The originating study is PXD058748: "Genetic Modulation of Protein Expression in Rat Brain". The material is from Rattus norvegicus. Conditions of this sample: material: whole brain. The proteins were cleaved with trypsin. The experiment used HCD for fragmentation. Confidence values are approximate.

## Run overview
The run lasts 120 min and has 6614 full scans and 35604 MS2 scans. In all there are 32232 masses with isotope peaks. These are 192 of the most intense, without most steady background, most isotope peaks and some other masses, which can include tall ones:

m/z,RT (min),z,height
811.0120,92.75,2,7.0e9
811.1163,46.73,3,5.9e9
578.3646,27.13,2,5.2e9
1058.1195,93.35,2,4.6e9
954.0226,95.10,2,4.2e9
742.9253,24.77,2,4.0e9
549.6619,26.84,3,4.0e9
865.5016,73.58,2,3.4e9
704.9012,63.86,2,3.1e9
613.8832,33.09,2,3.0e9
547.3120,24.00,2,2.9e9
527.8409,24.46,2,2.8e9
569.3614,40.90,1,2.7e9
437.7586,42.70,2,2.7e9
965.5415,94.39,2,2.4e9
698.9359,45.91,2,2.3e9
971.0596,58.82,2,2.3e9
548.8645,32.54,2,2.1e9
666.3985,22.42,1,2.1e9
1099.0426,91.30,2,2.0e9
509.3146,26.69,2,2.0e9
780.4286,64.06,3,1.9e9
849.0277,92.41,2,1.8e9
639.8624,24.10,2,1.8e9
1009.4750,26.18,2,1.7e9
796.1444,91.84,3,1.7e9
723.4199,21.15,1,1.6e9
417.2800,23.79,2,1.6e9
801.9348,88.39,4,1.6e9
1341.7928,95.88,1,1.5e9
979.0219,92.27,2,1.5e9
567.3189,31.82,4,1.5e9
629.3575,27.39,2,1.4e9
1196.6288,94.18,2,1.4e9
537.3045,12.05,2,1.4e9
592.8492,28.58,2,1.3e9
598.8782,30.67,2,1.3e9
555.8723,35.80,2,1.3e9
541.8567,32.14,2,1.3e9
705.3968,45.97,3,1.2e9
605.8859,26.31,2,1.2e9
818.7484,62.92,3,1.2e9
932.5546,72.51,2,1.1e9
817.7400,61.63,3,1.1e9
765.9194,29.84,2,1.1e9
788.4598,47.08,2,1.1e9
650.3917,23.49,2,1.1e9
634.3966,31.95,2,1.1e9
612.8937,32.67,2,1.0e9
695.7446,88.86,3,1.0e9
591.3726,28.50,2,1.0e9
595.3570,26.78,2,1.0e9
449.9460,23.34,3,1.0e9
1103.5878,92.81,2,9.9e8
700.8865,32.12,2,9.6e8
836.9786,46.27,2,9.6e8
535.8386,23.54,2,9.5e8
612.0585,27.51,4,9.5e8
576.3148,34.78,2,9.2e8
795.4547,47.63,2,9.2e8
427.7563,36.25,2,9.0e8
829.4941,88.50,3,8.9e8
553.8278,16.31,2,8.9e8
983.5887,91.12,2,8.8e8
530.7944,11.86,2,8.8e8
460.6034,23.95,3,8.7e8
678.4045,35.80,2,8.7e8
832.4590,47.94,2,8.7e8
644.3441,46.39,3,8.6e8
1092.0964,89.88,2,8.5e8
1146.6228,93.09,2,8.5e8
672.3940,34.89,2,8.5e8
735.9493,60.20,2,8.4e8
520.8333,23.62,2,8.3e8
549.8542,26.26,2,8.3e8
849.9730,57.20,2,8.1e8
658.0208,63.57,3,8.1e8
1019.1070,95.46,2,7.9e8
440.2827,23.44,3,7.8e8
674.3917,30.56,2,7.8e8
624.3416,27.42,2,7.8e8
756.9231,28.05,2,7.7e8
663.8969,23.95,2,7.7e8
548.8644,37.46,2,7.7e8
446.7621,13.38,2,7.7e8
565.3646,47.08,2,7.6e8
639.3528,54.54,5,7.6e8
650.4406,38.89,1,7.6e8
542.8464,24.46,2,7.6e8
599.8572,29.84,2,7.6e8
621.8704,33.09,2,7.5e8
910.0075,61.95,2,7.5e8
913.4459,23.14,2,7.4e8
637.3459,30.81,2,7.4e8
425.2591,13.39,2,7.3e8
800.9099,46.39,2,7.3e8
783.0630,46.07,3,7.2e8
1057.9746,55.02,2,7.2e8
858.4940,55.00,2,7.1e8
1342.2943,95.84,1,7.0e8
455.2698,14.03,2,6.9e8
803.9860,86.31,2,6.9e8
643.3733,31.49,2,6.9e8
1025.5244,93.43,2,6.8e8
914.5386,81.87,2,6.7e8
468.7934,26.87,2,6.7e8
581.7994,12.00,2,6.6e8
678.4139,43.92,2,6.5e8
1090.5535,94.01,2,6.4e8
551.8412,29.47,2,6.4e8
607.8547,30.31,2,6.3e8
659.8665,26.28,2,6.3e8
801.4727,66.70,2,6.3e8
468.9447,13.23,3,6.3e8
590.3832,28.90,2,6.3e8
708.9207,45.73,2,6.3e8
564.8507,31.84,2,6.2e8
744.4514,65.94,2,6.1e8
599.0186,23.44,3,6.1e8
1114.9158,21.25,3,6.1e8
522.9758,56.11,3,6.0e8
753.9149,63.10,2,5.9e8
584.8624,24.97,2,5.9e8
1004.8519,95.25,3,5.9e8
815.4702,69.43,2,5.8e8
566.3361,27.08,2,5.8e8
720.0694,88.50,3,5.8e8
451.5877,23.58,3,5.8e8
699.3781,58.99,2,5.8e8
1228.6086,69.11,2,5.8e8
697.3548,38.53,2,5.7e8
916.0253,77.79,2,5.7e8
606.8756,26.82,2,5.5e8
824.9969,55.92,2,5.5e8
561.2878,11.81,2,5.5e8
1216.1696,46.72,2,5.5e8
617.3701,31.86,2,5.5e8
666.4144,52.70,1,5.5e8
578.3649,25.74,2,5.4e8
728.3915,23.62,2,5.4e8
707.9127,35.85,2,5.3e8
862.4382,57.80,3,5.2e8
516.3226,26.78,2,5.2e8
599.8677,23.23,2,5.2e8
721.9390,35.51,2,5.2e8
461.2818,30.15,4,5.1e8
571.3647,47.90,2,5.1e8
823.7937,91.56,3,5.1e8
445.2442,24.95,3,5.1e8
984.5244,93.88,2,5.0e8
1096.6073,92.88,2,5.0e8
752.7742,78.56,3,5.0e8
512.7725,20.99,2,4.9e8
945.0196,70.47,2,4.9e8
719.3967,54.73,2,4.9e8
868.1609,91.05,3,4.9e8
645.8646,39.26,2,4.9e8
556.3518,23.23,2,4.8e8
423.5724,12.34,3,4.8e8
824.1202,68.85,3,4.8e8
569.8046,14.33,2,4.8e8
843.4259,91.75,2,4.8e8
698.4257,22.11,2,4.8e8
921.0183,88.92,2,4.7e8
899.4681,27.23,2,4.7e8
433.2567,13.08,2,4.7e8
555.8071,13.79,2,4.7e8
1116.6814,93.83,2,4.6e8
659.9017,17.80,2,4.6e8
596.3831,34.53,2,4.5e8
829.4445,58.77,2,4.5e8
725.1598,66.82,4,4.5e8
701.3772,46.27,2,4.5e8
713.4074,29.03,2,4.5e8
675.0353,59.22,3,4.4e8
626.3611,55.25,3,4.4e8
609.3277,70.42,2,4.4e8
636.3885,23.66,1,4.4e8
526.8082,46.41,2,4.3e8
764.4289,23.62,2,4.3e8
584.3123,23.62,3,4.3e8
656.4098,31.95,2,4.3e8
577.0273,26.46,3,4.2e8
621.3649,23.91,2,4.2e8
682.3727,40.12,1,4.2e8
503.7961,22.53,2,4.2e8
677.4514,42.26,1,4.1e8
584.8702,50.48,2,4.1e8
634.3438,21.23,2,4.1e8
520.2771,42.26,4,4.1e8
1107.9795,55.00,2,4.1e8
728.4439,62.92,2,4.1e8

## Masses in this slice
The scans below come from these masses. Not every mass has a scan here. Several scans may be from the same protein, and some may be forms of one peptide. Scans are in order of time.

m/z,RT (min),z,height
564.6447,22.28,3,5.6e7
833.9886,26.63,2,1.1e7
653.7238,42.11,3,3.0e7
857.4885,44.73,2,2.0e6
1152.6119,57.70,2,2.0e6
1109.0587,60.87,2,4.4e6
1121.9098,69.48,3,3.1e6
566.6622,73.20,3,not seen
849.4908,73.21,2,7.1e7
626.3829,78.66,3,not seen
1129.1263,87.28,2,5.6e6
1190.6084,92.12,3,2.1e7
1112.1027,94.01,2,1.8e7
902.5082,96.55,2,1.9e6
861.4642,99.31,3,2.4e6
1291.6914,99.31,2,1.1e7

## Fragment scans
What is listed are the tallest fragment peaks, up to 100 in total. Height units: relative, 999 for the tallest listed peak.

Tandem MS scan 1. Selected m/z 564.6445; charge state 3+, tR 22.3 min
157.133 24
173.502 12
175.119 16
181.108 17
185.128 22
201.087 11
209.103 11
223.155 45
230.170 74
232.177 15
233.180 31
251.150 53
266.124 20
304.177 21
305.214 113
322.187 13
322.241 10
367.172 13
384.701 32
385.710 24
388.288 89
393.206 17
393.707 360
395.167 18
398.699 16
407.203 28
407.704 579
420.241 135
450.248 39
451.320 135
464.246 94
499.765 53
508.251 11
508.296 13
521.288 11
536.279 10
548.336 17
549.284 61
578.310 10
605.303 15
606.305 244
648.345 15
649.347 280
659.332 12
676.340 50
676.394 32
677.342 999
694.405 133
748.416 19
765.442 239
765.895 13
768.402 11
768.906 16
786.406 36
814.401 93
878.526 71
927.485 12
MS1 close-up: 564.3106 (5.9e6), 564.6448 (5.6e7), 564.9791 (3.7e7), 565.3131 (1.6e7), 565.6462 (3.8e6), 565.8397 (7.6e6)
Peptide matches:
- [+304.2071]-DEGAHLAENK[+304.2071] 0.99
Peak labels:
ion	m/z
LA-CO internal	157.133
AH-CO internal	181.108
LA internal	185.128
AE internal	201.087
AH internal	209.103
HL-CO internal	223.155
HL internal	251.150
GAH internal	266.124
intact tag	305.214
AHL internal	322.187
EGAH internal	395.167
b(5)-H2O^2	398.699
b(5)^2	407.704
b(1)	420.241
y(1)	451.320
b(6)^2	464.246
b(7)^2	499.765
y(6)^2	508.296
a(2)	521.288
y(2)-NH3	548.336
b(2)	549.284
a(3)	578.310
b(3)	606.305
a(4)	649.347
b(4)-H2O	659.332
y(3)-H2O	676.394
b(4)	677.342
y(3)	694.405
y(4)-NH3	748.416
y(4)	765.442
a(5)	786.406
b(5)	814.401
y(5)	878.526
b(6)	927.485

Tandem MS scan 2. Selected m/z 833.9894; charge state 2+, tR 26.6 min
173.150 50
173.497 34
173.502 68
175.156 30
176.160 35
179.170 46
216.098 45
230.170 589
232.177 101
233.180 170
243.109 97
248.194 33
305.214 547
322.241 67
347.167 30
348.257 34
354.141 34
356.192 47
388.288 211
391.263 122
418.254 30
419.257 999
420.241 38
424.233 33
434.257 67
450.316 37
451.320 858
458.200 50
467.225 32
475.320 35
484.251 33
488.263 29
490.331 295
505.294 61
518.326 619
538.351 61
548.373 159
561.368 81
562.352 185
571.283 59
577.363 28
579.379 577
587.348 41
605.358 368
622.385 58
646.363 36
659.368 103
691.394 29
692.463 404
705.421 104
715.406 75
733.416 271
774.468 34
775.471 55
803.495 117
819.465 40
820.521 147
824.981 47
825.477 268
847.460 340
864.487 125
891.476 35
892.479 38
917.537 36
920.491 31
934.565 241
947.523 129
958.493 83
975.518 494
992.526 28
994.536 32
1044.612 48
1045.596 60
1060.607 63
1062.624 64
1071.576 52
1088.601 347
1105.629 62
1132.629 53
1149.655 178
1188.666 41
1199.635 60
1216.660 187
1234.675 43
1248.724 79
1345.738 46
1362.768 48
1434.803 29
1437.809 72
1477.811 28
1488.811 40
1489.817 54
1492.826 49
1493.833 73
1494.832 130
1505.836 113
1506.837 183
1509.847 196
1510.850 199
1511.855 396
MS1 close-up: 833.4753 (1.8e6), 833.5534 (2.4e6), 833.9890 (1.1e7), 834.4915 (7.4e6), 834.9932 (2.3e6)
Peptide matches:
- [+304.2071]-NVSQNQLQK[+304.2071] 0.99
Peak labels:
ion	m/z
SQ internal	216.098
QN internal	243.109
intact tag	305.214
NQL internal	356.192
a(1)	391.263
b(1)	419.257
y(1)	451.320
SQNQ internal	458.200
QNQL internal	484.251
a(2)	490.331
b(2)	518.326
y(2)-H2O	561.368
y(2)-NH3	562.352
a(3)	577.363
y(2)	579.379
b(3)-H2O	587.348
b(3)	605.358
y(3)	692.463
a(4)	705.421
b(4)-H2O	715.406
b(4)	733.416
y(4)-NH3	803.495
a(5)	819.465
y(4)	820.521
prec-H2O^2	824.981
prec-NH3^2	825.477
b(5)	847.460
y(5)-NH3	917.537
y(5)	934.565
a(6)	947.523
b(6)-NH3	958.493
b(6)	975.518
y(6)-NH3	1045.596
a(7)	1060.607
y(6)	1062.624
b(7)-NH3	1071.576
b(7)	1088.601
y(7)-NH3	1132.629
y(7)	1149.655
a(8)	1188.666
b(8)-NH3	1199.635
b(8)	1216.660
y(8)	1248.724

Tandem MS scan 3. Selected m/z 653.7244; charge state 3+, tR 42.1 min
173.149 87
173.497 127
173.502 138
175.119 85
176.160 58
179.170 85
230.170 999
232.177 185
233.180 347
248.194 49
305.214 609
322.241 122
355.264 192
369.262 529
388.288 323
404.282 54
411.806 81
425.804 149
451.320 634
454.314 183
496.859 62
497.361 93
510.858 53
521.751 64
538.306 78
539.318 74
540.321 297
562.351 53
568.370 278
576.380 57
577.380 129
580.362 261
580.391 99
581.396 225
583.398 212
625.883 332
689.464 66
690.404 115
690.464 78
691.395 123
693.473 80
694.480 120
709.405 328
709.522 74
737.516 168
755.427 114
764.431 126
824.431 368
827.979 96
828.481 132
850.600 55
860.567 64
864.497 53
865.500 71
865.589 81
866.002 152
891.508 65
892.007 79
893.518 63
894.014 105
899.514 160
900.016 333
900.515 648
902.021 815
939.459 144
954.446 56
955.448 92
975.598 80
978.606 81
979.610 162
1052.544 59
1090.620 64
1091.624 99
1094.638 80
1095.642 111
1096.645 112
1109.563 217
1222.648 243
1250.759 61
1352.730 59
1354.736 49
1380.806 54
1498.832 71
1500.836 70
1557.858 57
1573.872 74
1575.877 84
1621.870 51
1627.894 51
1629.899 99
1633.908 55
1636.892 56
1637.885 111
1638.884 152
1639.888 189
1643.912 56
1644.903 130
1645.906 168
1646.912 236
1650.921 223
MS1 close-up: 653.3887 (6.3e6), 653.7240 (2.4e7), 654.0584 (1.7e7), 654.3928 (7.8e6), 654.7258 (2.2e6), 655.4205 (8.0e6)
Peptide matches:
- [+304.2071]-K[+304.2071]IGLDDEEK[+304.2071] 0.99
Peak labels:
ion	m/z
intact tag	305.214
b(1)^2	369.262
b(2)^2	425.804
y(1)	451.320
b(3)^2	454.314
b(4)^2	510.858
y(2)-H2O	562.351
b(5)^2	568.370
y(2)	580.362
b(6)^2	625.883
b(7)^2	690.404
y(3)-H2O	691.395
y(3)	709.405
a(1)	709.522
b(1)	737.516
y(4)	824.431
b(2)	850.600
y(5)	939.459
y(6)	1052.544
y(7)	1109.563
y(8)	1222.648
b(6)	1250.759

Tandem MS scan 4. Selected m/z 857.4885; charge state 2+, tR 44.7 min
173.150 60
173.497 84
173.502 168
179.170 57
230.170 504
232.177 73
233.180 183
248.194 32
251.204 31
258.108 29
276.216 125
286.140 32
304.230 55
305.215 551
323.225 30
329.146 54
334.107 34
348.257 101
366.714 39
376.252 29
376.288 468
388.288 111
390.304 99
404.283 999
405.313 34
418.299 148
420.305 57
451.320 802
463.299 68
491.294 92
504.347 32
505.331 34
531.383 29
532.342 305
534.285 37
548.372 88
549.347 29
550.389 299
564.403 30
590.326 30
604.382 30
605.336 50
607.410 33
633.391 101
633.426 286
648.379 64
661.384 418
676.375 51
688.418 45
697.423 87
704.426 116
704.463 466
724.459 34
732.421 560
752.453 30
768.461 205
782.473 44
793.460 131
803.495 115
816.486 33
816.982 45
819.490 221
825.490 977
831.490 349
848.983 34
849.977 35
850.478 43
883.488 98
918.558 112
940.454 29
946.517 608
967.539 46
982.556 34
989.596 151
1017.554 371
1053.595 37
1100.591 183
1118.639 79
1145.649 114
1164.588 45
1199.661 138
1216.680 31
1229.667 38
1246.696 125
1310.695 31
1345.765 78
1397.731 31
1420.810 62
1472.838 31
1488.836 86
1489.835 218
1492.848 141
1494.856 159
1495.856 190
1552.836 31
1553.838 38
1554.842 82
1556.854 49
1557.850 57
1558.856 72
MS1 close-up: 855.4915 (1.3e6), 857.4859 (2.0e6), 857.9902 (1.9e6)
Peptide matches:
- [+304.2071]-VQEAVDAM[+15.9949]VK[+304.2071] 0.99
Peak labels:
ion	m/z
QE internal	258.108
AVD internal	286.140
intact tag	305.215
QEA internal	329.146
DAM[+15.9949] internal	334.107
a(1)	376.288
b(1)	404.283
y(1)	451.320
a(2)	504.347
b(2)	532.342
y(2)	550.389
a(3)	633.391
y(3)-CH4SO	633.426
b(3)	661.384
y(3)	697.423
a(4)	704.426
y(4)-CH4SO	704.463
b(4)	732.421
y(4)	768.461
a(5)	803.495
y(5)-CH4SO	819.490
prec-CH4SO^2	825.490
b(5)	831.490
prec-NH3^2	848.983
y(5)	883.488
y(6)-CH4SO	918.558
b(6)	946.517
y(6)	982.556
y(7)-CH4SO	989.596
b(7)	1017.554
y(7)	1053.595
b(8)-CH4SO	1100.591
y(8)-CH4SO	1118.639
b(8)	1164.588
b(9)-CH4SO	1199.661
y(9)-CH4SO	1246.696
y(9)	1310.695

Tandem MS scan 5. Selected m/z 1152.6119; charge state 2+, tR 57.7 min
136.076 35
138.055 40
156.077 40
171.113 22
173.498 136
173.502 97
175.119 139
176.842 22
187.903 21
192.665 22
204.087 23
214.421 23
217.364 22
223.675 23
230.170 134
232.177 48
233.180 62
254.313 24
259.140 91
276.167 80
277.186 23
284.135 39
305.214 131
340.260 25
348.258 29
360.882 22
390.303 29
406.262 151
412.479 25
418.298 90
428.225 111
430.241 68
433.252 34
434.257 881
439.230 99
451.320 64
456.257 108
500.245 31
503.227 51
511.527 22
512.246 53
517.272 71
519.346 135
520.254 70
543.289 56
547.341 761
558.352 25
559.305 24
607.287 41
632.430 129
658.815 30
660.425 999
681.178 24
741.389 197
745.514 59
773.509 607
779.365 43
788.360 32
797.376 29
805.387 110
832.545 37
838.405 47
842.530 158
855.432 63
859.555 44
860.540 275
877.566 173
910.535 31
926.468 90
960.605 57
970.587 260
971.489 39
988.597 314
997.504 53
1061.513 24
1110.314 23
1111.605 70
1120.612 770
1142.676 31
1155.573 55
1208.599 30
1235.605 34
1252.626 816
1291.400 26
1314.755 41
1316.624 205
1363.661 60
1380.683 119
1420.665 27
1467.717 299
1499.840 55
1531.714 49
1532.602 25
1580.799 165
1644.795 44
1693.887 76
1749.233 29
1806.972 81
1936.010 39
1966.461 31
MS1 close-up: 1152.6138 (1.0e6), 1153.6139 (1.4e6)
Peptide matches:
- [+304.2071]-ELLLSQPGTAANPTSPM[+15.9949]TR 0.99
Peak labels:
ion	m/z
y(1)	175.119
y(2)-NH3	259.140
y(2)	276.167
intact tag	305.214
LLL internal	340.260
a(1)	406.262
b(1)	434.257
y(4)-CH4SO	456.257
y(4)-NH3	503.227
PGTAAN internal	512.246
a(2)	519.346
y(4)	520.254
y(5)-CH4SO	543.289
b(2)	547.341
y(5)	607.287
a(3)	632.430
y(13)^2	658.815
b(3)	660.425
y(7)-CH4SO	741.389
a(4)	745.514
b(4)	773.509
y(7)-NH3	788.360
y(7)	805.387
a(5)	832.545
b(5)-H2O	842.530
y(8)-CH4SO	855.432
b(5)	860.540
y(9)-CH4SO	926.468
a(6)	960.605
b(6)-H2O	970.587
b(6)	988.597
y(10)-CH4SO	997.504
y(10)	1061.513
prec-CH4SO^2	1120.612
b(8)	1142.676
y(12)-CH4SO	1155.573
y(13)-CH4SO	1252.626
b(10)	1314.755
y(13)	1316.624
y(14)-CH4SO	1380.683
y(15)-CH4SO	1467.717
b(12)	1499.840
y(15)	1531.714
y(16)-CH4SO	1580.799
y(16)	1644.795
y(17)-CH4SO	1693.887
y(18)-CH4SO	1806.972

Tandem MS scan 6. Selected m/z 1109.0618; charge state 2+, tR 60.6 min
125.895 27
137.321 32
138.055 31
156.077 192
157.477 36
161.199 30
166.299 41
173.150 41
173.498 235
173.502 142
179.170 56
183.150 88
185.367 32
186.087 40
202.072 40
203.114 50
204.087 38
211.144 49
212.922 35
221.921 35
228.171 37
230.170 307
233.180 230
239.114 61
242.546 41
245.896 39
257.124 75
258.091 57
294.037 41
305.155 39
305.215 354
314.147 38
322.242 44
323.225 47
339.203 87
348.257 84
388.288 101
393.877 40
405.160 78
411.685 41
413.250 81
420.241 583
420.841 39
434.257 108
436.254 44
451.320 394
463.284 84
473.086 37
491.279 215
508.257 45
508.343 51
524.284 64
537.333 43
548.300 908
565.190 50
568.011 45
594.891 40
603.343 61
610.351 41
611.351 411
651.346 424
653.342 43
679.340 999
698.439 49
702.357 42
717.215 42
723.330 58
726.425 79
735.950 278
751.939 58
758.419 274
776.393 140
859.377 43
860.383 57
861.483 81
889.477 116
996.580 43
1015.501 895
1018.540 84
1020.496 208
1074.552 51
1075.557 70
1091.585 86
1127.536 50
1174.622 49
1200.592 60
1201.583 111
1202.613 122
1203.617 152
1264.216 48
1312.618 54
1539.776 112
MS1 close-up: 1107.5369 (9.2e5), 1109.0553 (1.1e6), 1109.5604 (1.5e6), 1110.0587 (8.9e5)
Peptide matches:
- [+304.2071]-DAGMPIQGQPC[+57.0215]FC[+57.0215]K[+304.2071] 0.99
Peak labels:
ion	m/z
PI-CO internal	183.150
QG internal	186.087
PI internal	211.144
PC[+57.0215] internal	258.091
intact tag	305.215
QGQ internal	314.147
PIQ internal	339.203
PC[+57.0215]F internal	405.160
b(1)	420.241
y(1)	451.320
a(2)	463.284
b(2)	491.279
PIQGQ internal	524.284
b(3)	548.300
PC[+57.0215]FC[+57.0215] internal	565.190
y(2)	611.351
a(4)	651.346
b(4)	679.340
y(3)	758.419
b(5)	776.393
a(6)	861.483
b(6)	889.477
y(5)	1015.501
b(8)	1074.552
a(9)	1174.622
y(7)	1200.592
b(9)	1202.613
b(9) M+1	1203.617

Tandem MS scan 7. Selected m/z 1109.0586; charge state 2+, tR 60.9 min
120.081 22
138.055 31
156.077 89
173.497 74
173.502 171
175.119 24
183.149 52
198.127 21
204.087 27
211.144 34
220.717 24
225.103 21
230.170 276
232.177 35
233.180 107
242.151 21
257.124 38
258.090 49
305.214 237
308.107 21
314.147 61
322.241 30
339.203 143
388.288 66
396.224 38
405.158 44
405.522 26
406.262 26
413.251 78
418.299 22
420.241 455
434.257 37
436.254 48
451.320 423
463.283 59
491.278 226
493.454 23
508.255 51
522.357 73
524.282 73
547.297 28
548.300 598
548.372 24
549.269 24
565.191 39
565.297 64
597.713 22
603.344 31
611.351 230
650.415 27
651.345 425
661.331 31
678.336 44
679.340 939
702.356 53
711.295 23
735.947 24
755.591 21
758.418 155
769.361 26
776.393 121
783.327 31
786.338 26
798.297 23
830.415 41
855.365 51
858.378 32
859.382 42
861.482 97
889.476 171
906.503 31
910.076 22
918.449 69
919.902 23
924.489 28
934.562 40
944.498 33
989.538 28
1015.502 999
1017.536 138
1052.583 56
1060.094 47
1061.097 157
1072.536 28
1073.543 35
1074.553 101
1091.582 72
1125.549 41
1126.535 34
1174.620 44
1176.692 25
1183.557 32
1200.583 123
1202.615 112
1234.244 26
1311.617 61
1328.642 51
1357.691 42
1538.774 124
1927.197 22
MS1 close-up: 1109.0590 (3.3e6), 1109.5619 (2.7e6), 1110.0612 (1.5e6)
The same precursor as scan 6 and at about the same time. Recurring here: scan 6's b(6), b(8), b(9), y(1), y(2), y(3), y(5) and y(7).
Peptide matches:
- [+304.2071]-DAGMPIQGQPC[+57.0215]FC[+57.0215]K[+304.2071] 0.99
Peak labels:
ion	m/z
imm. F	120.081
PI-CO internal	183.149
PI internal	211.144
IQ internal	242.151
PC[+57.0215] internal	258.090
intact tag	305.214
C[+57.0215]F internal	308.107
QGQ internal	314.147
PIQ internal	339.203
PIQG internal	396.224
PC[+57.0215]F internal	405.158
b(1)	420.241
y(1)	451.320
a(2)	463.283
b(2)	491.278
PIQGQ internal	524.282
b(3)	548.300
PC[+57.0215]FC[+57.0215] internal	565.191
y(2)	611.351
a(4)	651.345
b(4)-H2O	661.331
b(4)	679.340
y(3)	758.418
b(5)	776.393
a(6)	861.482
b(6)	889.476
y(4)	918.449
a(7)	989.538
y(5)	1015.502
b(7)	1017.536
b(8)	1074.553
y(6)-NH3	1126.535
a(9)	1174.620
y(7)-NH3	1183.557
y(7)	1200.583
b(9)	1202.615
y(8)-NH3	1311.617
y(8)	1328.642
y(10)	1538.774

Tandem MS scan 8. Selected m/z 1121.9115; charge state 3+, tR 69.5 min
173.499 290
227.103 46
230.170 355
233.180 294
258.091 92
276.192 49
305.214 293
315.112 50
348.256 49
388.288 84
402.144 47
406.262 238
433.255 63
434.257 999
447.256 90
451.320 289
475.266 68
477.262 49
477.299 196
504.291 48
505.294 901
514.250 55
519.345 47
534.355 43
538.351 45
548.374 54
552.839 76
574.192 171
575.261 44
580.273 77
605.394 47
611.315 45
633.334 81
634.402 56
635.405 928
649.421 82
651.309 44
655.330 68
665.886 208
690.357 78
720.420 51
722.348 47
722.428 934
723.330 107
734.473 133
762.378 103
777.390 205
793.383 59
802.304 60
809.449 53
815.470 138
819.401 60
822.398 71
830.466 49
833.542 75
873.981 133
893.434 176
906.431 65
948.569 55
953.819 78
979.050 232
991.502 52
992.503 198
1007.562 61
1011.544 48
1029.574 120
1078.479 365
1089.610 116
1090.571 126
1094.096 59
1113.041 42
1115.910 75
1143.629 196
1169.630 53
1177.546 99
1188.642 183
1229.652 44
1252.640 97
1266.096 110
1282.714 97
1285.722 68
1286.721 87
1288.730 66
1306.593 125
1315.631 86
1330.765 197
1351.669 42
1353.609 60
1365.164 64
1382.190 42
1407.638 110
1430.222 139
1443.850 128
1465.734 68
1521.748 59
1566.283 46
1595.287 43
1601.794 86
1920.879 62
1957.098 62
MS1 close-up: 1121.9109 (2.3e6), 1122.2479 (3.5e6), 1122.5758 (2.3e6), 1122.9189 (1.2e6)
Peptide matches:
- [+304.2071]-EAPC[+57.0215]GSGDVETPLSTDIPERDVVPSK[+304.2071] 0.99
Peak labels:
ion	m/z
PE internal	227.103
PC[+57.0215] internal	258.091
intact tag	305.214
PC[+57.0215]G internal	315.112
PC[+57.0215]GS internal	402.144
a(1)	406.262
b(1)	434.257
y(1)	451.320
a(2)	477.299
b(2)	505.294
PLSTD internal	514.250
y(2)	538.351
y(7)^2	552.839
PC[+57.0215]GSGD internal	574.192
y(3)	635.405
y(9)^2	665.886
y(10)^2	722.428
y(4)	734.473
b(4)	762.378
b(5)	819.401
y(12)^2	830.466
y(5)	833.542
y(13)^2	873.981
b(6)	906.431
y(6)	948.569
y(24)^3	953.819
y(15)^2	979.050
y(16)^2	1029.574
b(8)	1078.479
y(17)^2	1094.096
prec-H2O^3	1115.910
y(18)^2	1143.629
b(9)	1177.546
y(20)^2	1229.652
b(21)^2	1266.096
b(10)	1306.593
b(22)^2	1315.631
y(9)	1330.765
b(23)^2	1365.164
b(11)	1407.638
y(24)^2	1430.222
y(10)	1443.850
y(25)^2	1465.734
b(16)	1920.879
y(15)	1957.098

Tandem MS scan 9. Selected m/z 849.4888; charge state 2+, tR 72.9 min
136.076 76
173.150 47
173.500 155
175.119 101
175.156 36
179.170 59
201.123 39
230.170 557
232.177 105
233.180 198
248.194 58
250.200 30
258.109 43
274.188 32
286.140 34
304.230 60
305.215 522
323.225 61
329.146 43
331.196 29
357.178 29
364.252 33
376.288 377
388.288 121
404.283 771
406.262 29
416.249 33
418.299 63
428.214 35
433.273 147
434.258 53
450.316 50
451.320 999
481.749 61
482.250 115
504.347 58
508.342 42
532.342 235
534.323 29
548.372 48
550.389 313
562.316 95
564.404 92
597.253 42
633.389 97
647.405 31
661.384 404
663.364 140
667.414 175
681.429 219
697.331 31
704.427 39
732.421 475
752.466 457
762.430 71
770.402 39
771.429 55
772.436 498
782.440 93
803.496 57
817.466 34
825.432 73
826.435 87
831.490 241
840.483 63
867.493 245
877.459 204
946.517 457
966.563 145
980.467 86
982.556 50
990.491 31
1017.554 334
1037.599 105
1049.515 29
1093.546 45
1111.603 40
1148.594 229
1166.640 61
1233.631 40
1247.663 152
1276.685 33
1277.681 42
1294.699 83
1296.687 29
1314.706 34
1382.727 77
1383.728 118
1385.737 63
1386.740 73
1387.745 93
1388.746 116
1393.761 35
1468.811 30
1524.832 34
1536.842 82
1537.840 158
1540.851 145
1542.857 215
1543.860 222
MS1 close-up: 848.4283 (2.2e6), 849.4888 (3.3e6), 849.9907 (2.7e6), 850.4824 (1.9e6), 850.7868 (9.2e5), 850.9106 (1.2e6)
Compared with scan 4, the neutral mass is about 16.00 Da lighter. Shared peaks include scan 4's b(2), b(3), b(4), b(5), b(6), b(7), y(1) and y(2). Shifted by that mass: scan 4's b(8) to 1148.594, y(3) to 681.429, y(4) to 752.466, y(5) to 867.493, y(6) to 966.563.
Peptide matches:
- [+304.2071]-VQEAVDAMVK[+304.2071] 0.99
Peak labels:
ion	m/z
QE internal	258.109
AVD internal	286.140
intact tag	305.215
QEA internal	329.146
AVDA internal	357.178
a(1)	376.288
b(1)	404.283
QEAV internal	428.214
y(1)	451.320
a(2)	504.347
b(2)	532.342
y(2)	550.389
a(3)	633.389
b(3)	661.384
y(3)	681.429
a(4)	704.427
b(4)	732.421
y(4)	752.466
a(5)	803.496
b(5)	831.490
prec-H2O^2	840.483
y(5)	867.493
b(6)	946.517
y(6)	966.563
b(7)	1017.554
y(7)	1037.599
b(8)	1148.594
y(8)	1166.640
b(9)	1247.663
y(9)-H2O	1276.685
y(9)-NH3	1277.681
y(9)	1294.699

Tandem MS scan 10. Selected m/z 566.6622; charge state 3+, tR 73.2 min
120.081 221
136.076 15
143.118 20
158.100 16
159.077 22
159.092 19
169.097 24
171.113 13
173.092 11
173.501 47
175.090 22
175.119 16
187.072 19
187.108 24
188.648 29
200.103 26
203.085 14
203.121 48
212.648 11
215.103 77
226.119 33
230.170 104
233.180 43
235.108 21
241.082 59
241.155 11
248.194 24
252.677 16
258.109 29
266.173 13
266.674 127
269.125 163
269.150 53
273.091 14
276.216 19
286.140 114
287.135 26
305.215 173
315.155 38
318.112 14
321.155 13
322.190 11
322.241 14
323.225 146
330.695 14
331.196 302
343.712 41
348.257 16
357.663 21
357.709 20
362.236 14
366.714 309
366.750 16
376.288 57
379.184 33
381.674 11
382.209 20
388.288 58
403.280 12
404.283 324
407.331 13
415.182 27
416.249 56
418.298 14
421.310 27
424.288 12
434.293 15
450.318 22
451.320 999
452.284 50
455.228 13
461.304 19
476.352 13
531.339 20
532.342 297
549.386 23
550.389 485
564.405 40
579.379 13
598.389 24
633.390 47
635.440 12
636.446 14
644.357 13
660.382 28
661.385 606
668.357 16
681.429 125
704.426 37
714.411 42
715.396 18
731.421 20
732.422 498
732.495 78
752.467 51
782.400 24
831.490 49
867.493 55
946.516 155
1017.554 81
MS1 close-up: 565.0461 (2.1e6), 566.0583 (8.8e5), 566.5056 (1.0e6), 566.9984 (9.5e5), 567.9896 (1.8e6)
Same neutral mass as scan 9, in a different charge state and at about the same time. The peaks in common include scan 9's b(5), b(6), b(7), y(1), y(2), y(3), y(4) and y(5).
Peptide matches:
- [+304.2071]-VQEAVDAMVK[+304.2071] 0.99
Peak labels:
ion	m/z
AV-CO internal	143.118
DA-CO internal	159.077
AV internal	171.113
AM-CO internal	175.090
DA internal	187.072
VD-CO internal	187.108
AM internal	203.085
VD internal	215.103
QE internal	258.109
AVD internal	286.140
intact tag	305.215
DAM internal	318.112
a(1)	376.288
b(1)	404.283
EAVD internal	415.182
y(1)-NH3	434.293
y(1)	451.320
b(2)	532.342
y(2)	550.389
a(3)	633.390
b(3)-NH3	644.357
b(3)	661.385
y(3)	681.429
a(4)	704.426
b(4)-H2O	714.411
b(4)-NH3	715.396
b(4)	732.422
y(4)	752.467
b(5)	831.490
y(5)	867.493
b(6)	946.516
b(7)	1017.554

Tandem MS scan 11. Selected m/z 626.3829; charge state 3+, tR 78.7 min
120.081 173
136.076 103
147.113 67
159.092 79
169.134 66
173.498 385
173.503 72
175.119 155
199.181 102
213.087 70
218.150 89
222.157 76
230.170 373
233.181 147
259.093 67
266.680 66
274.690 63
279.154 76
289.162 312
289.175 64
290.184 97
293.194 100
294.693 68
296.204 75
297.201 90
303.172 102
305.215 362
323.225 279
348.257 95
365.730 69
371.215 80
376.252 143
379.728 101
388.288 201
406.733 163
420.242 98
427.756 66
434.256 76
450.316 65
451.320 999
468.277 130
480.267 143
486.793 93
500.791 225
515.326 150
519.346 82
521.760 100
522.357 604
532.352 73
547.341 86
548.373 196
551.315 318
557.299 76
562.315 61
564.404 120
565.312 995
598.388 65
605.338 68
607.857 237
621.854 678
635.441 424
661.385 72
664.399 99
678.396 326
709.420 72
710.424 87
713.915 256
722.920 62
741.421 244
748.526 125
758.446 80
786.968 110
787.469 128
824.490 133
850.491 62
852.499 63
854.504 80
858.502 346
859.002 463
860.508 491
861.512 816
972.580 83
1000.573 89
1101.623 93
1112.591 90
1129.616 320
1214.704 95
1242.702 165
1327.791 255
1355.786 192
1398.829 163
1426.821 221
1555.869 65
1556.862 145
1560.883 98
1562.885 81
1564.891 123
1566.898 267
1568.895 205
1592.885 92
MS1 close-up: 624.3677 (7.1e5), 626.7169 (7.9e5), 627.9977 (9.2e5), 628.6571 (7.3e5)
Peptide matches:
- [+304.2071]-ARPELEELLAK[+304.2071] 0.99
Peak labels:
ion	m/z
EE internal	259.093
b(2)^2	266.680
intact tag	305.215
a(1)	348.257
b(4)-NH3^2	371.215
b(1)	376.252
b(4)^2	379.728
b(5)-NH3^2	427.756
y(1)	451.320
b(6)^2	500.791
b(2)-NH3	515.326
y(2)	522.357
b(2)	532.352
b(7)^2	565.312
b(8)^2	621.854
y(3)	635.441
y(9)-H2O^2	664.399
b(9)^2	678.396
b(10)^2	713.915
b(4)-NH3	741.421
y(4)	748.526
b(4)	758.446
b(5)-NH3	854.504
a(6)	972.580
b(6)	1000.573
a(7)	1101.623
b(7)-NH3	1112.591
b(7)	1129.616
a(8)	1214.704
b(8)	1242.702
y(9)-H2O	1327.791
b(9)	1355.786
a(10)	1398.829
b(10)	1426.821

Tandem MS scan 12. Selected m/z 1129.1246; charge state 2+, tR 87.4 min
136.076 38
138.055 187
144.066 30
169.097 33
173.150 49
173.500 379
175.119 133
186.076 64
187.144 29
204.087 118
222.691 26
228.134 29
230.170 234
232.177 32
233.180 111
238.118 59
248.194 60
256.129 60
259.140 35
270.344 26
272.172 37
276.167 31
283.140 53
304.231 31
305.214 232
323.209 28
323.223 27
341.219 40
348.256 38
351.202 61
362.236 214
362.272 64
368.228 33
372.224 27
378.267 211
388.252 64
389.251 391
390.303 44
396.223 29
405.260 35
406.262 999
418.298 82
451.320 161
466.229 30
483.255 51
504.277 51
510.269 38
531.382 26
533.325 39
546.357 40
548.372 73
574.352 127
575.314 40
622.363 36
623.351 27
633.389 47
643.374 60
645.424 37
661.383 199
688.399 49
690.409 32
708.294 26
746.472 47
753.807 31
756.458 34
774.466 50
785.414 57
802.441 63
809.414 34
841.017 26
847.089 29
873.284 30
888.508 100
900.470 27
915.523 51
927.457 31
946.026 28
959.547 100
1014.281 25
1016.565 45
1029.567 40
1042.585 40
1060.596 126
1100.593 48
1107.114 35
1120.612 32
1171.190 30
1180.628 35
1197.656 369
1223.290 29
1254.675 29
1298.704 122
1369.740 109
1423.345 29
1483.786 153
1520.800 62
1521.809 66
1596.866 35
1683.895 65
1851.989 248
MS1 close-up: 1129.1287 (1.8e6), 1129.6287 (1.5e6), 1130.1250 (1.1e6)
Peptide matches:
- [+304.2071]-TPASINATPANINLADLTR 0.99
Peak labels:
ion	m/z
PA internal	169.097
y(1)	175.119
IN internal	228.134
PAS-H2O internal	238.118
PAS internal	256.129
y(2)-NH3	259.140
y(2)	276.167
PAN internal	283.140
intact tag	305.214
INL internal	341.219
y(3)-NH3	372.224
a(1)	378.267
y(3)	389.251
PANI internal	396.223
b(1)	406.262
PASIN internal	483.255
y(4)	504.277
PANIN internal	510.269
a(3)	546.357
b(3)	574.352
y(5)	575.314
PANINL internal	623.351
a(4)	633.389
b(4)-H2O	643.374
b(4)	661.383
y(6)	688.399
a(5)	746.472
b(5)-H2O	756.458
b(5)	774.466
y(7)-NH3	785.414
y(7)	802.441
b(6)	888.508
y(8)	915.523
b(7)	959.547
y(9)	1029.567
b(8)-H2O	1042.585
b(8)	1060.596
prec-NH3^2	1120.612
y(11)-NH3	1180.628
y(11)	1197.656
y(12)	1298.704
y(13)	1369.740
y(14)	1483.786
y(15)	1596.866
y(16)	1683.895
y(18)	1851.989

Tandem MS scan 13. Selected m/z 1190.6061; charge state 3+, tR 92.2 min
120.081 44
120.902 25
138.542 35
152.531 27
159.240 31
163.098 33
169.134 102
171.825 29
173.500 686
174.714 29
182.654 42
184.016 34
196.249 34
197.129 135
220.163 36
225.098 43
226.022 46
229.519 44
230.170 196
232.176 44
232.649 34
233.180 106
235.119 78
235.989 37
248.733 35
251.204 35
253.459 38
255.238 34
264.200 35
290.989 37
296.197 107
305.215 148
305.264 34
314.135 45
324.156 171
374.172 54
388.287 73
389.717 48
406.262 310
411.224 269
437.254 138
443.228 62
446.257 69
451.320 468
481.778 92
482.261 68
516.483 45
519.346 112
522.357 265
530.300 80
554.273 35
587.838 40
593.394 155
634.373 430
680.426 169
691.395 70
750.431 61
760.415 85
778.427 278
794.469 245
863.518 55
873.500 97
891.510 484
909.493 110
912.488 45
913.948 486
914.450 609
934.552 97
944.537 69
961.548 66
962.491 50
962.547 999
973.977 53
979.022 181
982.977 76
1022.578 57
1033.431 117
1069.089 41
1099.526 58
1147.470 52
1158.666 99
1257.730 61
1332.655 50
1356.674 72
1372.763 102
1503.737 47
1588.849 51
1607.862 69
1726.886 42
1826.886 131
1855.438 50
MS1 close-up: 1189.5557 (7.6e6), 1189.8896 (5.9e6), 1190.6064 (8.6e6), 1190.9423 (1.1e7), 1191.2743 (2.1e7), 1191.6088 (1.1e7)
Peptide matches:
- [+304.2071]-TLDGSLAPVVDFSHPPEFSSC[+57.0215]LDNSAAK[+304.2071] 0.99
Peak labels:
ion	m/z
imm. F	120.081
PV-CO internal	169.134
PV internal	197.129
SH internal	225.098
HP internal	235.119
PVV internal	296.197
intact tag	305.215
PPE internal	324.156
PEF internal	374.172
b(1)	406.262
PVVD internal	411.224
y(1)	451.320
b(2)	519.346
y(2)	522.357
y(3)	593.394
b(3)	634.373
y(4)	680.426
b(4)	691.395
a(5)	750.431
b(5)-H2O	760.415
b(5)	778.427
y(5)	794.469
a(6)	863.518
b(6)-H2O	873.500
b(6)	891.510
y(6)	909.493
y(14)^2	913.948
y(14)^2 M+1	914.450
a(7)	934.552
b(7)-H2O	944.537
b(7)	962.547
y(7)	1022.578
y(17)^2	1099.526
b(9)	1158.666
b(10)	1257.730
y(10)	1356.674
b(11)	1372.763
y(11)	1503.737
b(13)-H2O	1588.849
y(14)	1826.886

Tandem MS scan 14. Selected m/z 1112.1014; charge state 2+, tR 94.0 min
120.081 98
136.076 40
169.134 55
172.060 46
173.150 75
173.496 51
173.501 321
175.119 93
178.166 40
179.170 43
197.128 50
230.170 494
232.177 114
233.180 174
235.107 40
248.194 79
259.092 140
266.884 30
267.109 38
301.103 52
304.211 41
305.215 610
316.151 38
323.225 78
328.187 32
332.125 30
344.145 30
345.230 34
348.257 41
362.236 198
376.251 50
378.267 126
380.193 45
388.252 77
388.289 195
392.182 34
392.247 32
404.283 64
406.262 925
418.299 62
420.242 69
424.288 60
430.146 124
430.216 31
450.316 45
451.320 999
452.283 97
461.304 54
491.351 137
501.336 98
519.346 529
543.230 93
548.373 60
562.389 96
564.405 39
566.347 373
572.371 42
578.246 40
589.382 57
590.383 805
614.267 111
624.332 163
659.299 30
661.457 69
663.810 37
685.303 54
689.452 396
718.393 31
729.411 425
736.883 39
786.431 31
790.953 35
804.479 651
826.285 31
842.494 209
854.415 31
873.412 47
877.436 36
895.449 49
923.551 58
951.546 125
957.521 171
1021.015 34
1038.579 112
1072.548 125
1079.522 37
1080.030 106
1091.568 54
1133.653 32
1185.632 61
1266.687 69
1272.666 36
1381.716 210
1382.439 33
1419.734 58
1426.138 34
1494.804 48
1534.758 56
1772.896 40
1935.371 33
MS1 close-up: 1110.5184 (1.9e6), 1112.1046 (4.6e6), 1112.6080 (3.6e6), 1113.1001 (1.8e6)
Peptide matches:
- [+304.2071]-TIAVDFSLDDIYDK[+304.2071] 0.99
Peak labels:
ion	m/z
imm. F	120.081
imm. Y	136.076
FS internal	235.107
intact tag	305.215
SLD internal	316.151
LDD internal	344.145
a(1)	378.267
DIY internal	392.182
b(1)	406.262
y(1)	451.320
a(2)	491.351
b(2)-H2O	501.336
b(2)	519.346
a(3)	562.389
y(2)	566.347
b(3)-H2O	572.371
b(3)	590.383
a(4)	661.457
b(4)	689.452
y(3)	729.411
b(5)	804.479
y(4)	842.494
a(6)	923.551
b(6)	951.546
y(5)	957.521
b(7)	1038.579
y(6)	1072.548
b(8)-H2O	1133.653
y(7)	1185.632
b(9)	1266.687
y(8)	1272.666
b(10)	1381.716
y(9)	1419.734
b(11)	1494.804
y(10)	1534.758
b(13)	1772.896

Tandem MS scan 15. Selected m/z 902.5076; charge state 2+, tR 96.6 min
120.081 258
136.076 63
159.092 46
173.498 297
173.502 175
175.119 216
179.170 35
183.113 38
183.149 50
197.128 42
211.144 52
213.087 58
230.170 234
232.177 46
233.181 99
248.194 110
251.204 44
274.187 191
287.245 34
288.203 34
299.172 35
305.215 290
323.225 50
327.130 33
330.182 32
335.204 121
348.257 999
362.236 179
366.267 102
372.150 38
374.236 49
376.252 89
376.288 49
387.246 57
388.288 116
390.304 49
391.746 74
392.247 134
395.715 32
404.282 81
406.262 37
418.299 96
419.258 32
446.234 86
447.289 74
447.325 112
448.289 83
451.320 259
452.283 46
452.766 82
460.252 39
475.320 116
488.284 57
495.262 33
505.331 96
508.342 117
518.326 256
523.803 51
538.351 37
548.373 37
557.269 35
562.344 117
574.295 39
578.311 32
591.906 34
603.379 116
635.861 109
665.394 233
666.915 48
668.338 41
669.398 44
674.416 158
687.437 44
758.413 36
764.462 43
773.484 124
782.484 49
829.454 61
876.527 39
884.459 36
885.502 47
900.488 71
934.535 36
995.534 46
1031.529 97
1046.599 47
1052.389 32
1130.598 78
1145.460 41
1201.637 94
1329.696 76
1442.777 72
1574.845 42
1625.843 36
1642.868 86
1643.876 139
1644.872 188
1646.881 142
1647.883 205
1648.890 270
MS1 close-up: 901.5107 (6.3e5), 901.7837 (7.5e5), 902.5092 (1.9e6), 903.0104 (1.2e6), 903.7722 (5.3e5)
Peptide matches:
- [+304.2071]-GLQAVMAALANGEVR 0.99
Peak labels:
ion	m/z
y(1)	175.119
y(2)	274.187
QAV internal	299.172
intact tag	305.215
b(1)	362.236
ANGE internal	372.150
a(2)	447.325
y(4)	460.252
b(2)	475.320
y(5)-NH3	557.269
y(5)	574.295
b(3)	603.379
b(4)	674.416
y(7)	758.413
b(5)	773.484
y(8)	829.454
y(9)	900.488
y(10)	1031.529
b(8)	1046.599
y(11)	1130.598
y(12)	1201.637
y(13)	1329.696
y(14)	1442.777

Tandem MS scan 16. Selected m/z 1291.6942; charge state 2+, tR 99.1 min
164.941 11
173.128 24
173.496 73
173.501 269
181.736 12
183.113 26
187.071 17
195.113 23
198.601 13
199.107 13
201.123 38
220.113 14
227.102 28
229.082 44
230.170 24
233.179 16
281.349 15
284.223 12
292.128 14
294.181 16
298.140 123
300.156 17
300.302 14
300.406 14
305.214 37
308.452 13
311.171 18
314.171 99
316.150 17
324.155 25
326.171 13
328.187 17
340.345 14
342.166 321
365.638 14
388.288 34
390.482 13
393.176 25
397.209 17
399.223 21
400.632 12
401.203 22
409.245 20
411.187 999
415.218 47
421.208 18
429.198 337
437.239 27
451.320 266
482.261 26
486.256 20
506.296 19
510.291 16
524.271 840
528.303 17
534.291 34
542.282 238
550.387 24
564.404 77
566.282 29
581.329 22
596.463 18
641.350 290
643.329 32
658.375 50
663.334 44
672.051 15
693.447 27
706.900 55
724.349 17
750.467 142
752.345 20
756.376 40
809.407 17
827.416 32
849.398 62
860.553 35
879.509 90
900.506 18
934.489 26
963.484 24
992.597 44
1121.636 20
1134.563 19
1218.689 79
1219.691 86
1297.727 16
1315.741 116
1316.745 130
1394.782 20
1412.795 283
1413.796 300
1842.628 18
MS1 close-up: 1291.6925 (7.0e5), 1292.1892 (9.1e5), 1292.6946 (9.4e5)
Peptide matches:
- [+42.0106]-ADLSLVDALTEPPPEIEGEIK[+304.2071] 0.99
Peak labels:
ion	m/z
LS-CO internal	173.128
LS-H2O internal	183.113
DA internal	187.071
PP internal	195.113
EP-CO internal	199.107
LS internal	201.123
EP internal	227.102
b(2)	229.082
DLS-H2O internal	298.140
DAL internal	300.156
intact tag	305.214
a(3)	314.171
DLS internal	316.150
b(3)-H2O	324.155
LVD internal	328.187
b(3)	342.166
LVDA internal	399.223
a(4)	401.203
b(4)-H2O	411.187
SLVD internal	415.218
EPPP internal	421.208
b(4)	429.198
PPEI internal	437.239
y(1)	451.320
b(5)-H2O	524.271
PPPEI internal	534.291
b(5)	542.282
y(2)	564.404
PPEIE internal	566.282
b(6)	641.350
PPPEIE internal	663.334
y(3)	693.447
y(10)^2	706.900
y(4)	750.467
b(7)	756.376
b(8)-H2O	809.407
b(8)	827.416
y(5)	879.509
y(6)	992.597
y(7)	1121.636
y(8)	1218.689
y(8) M+1	1219.691
y(9)-H2O	1297.727
y(9)	1315.741
y(9) M+1	1316.745
y(10)-H2O	1394.782
y(10)	1412.795
y(10) M+1	1413.796

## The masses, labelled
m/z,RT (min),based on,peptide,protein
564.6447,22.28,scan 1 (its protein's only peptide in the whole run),[+304.2071]-DEGAHLAENK[+304.2071],Ttc33 (rests on one peptide)
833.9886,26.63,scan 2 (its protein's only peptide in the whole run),[+304.2071]-NVSQNQLQK[+304.2071],Mtpap (rests on one peptide)
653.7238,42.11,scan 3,[+304.2071]-K[+304.2071]IGLDDEEK[+304.2071],Myo6
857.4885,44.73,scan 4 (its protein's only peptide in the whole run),[+304.2071]-VQEAVDAM[+15.9949]VK[+304.2071],Fam136a (rests on one peptide)
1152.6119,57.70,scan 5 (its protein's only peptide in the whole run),[+304.2071]-ELLLSQPGTAANPTSPM[+15.9949]TR,Snap47 (rests on one peptide)
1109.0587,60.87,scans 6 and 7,[+304.2071]-DAGMPIQGQPC[+57.0215]FC[+57.0215]K[+304.2071],Ago1
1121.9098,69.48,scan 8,[+304.2071]-EAPC[+57.0215]GSGDVETPLSTDIPERDVVPSK[+304.2071],Cracdl
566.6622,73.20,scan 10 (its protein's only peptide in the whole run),[+304.2071]-VQEAVDAMVK[+304.2071],Fam136a (rests on one peptide)
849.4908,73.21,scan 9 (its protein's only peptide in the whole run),[+304.2071]-VQEAVDAMVK[+304.2071],Fam136a (rests on one peptide)
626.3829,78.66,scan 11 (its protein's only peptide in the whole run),[+304.2071]-ARPELEELLAK[+304.2071],Mrpl48 (rests on one peptide)
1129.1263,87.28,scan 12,[+304.2071]-TPASINATPANINLADLTR,Supt6h
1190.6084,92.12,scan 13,[+304.2071]-TLDGSLAPVVDFSHPPEFSSC[+57.0215]LDNSAAK[+304.2071],Cracdl
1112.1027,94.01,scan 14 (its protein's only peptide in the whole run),[+304.2071]-TIAVDFSLDDIYDK[+304.2071],Hsd17b12 (rests on one peptide)
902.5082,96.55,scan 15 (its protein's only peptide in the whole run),[+304.2071]-GLQAVMAALANGEVR,Bbs1 (rests on one peptide)
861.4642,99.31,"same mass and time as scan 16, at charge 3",[+42.0106]-ADLSLVDALTEPPPEIEGEIK[+304.2071],Map4
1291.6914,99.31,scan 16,[+42.0106]-ADLSLVDALTEPPPEIEGEIK[+304.2071],Map4

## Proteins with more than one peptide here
- Scans 8 and 13: 2 peptides of CRACD like (Cracdl, A0A8I6AQQ3). These scans cover residues 229-256 and 421-446 of its 1160 residues.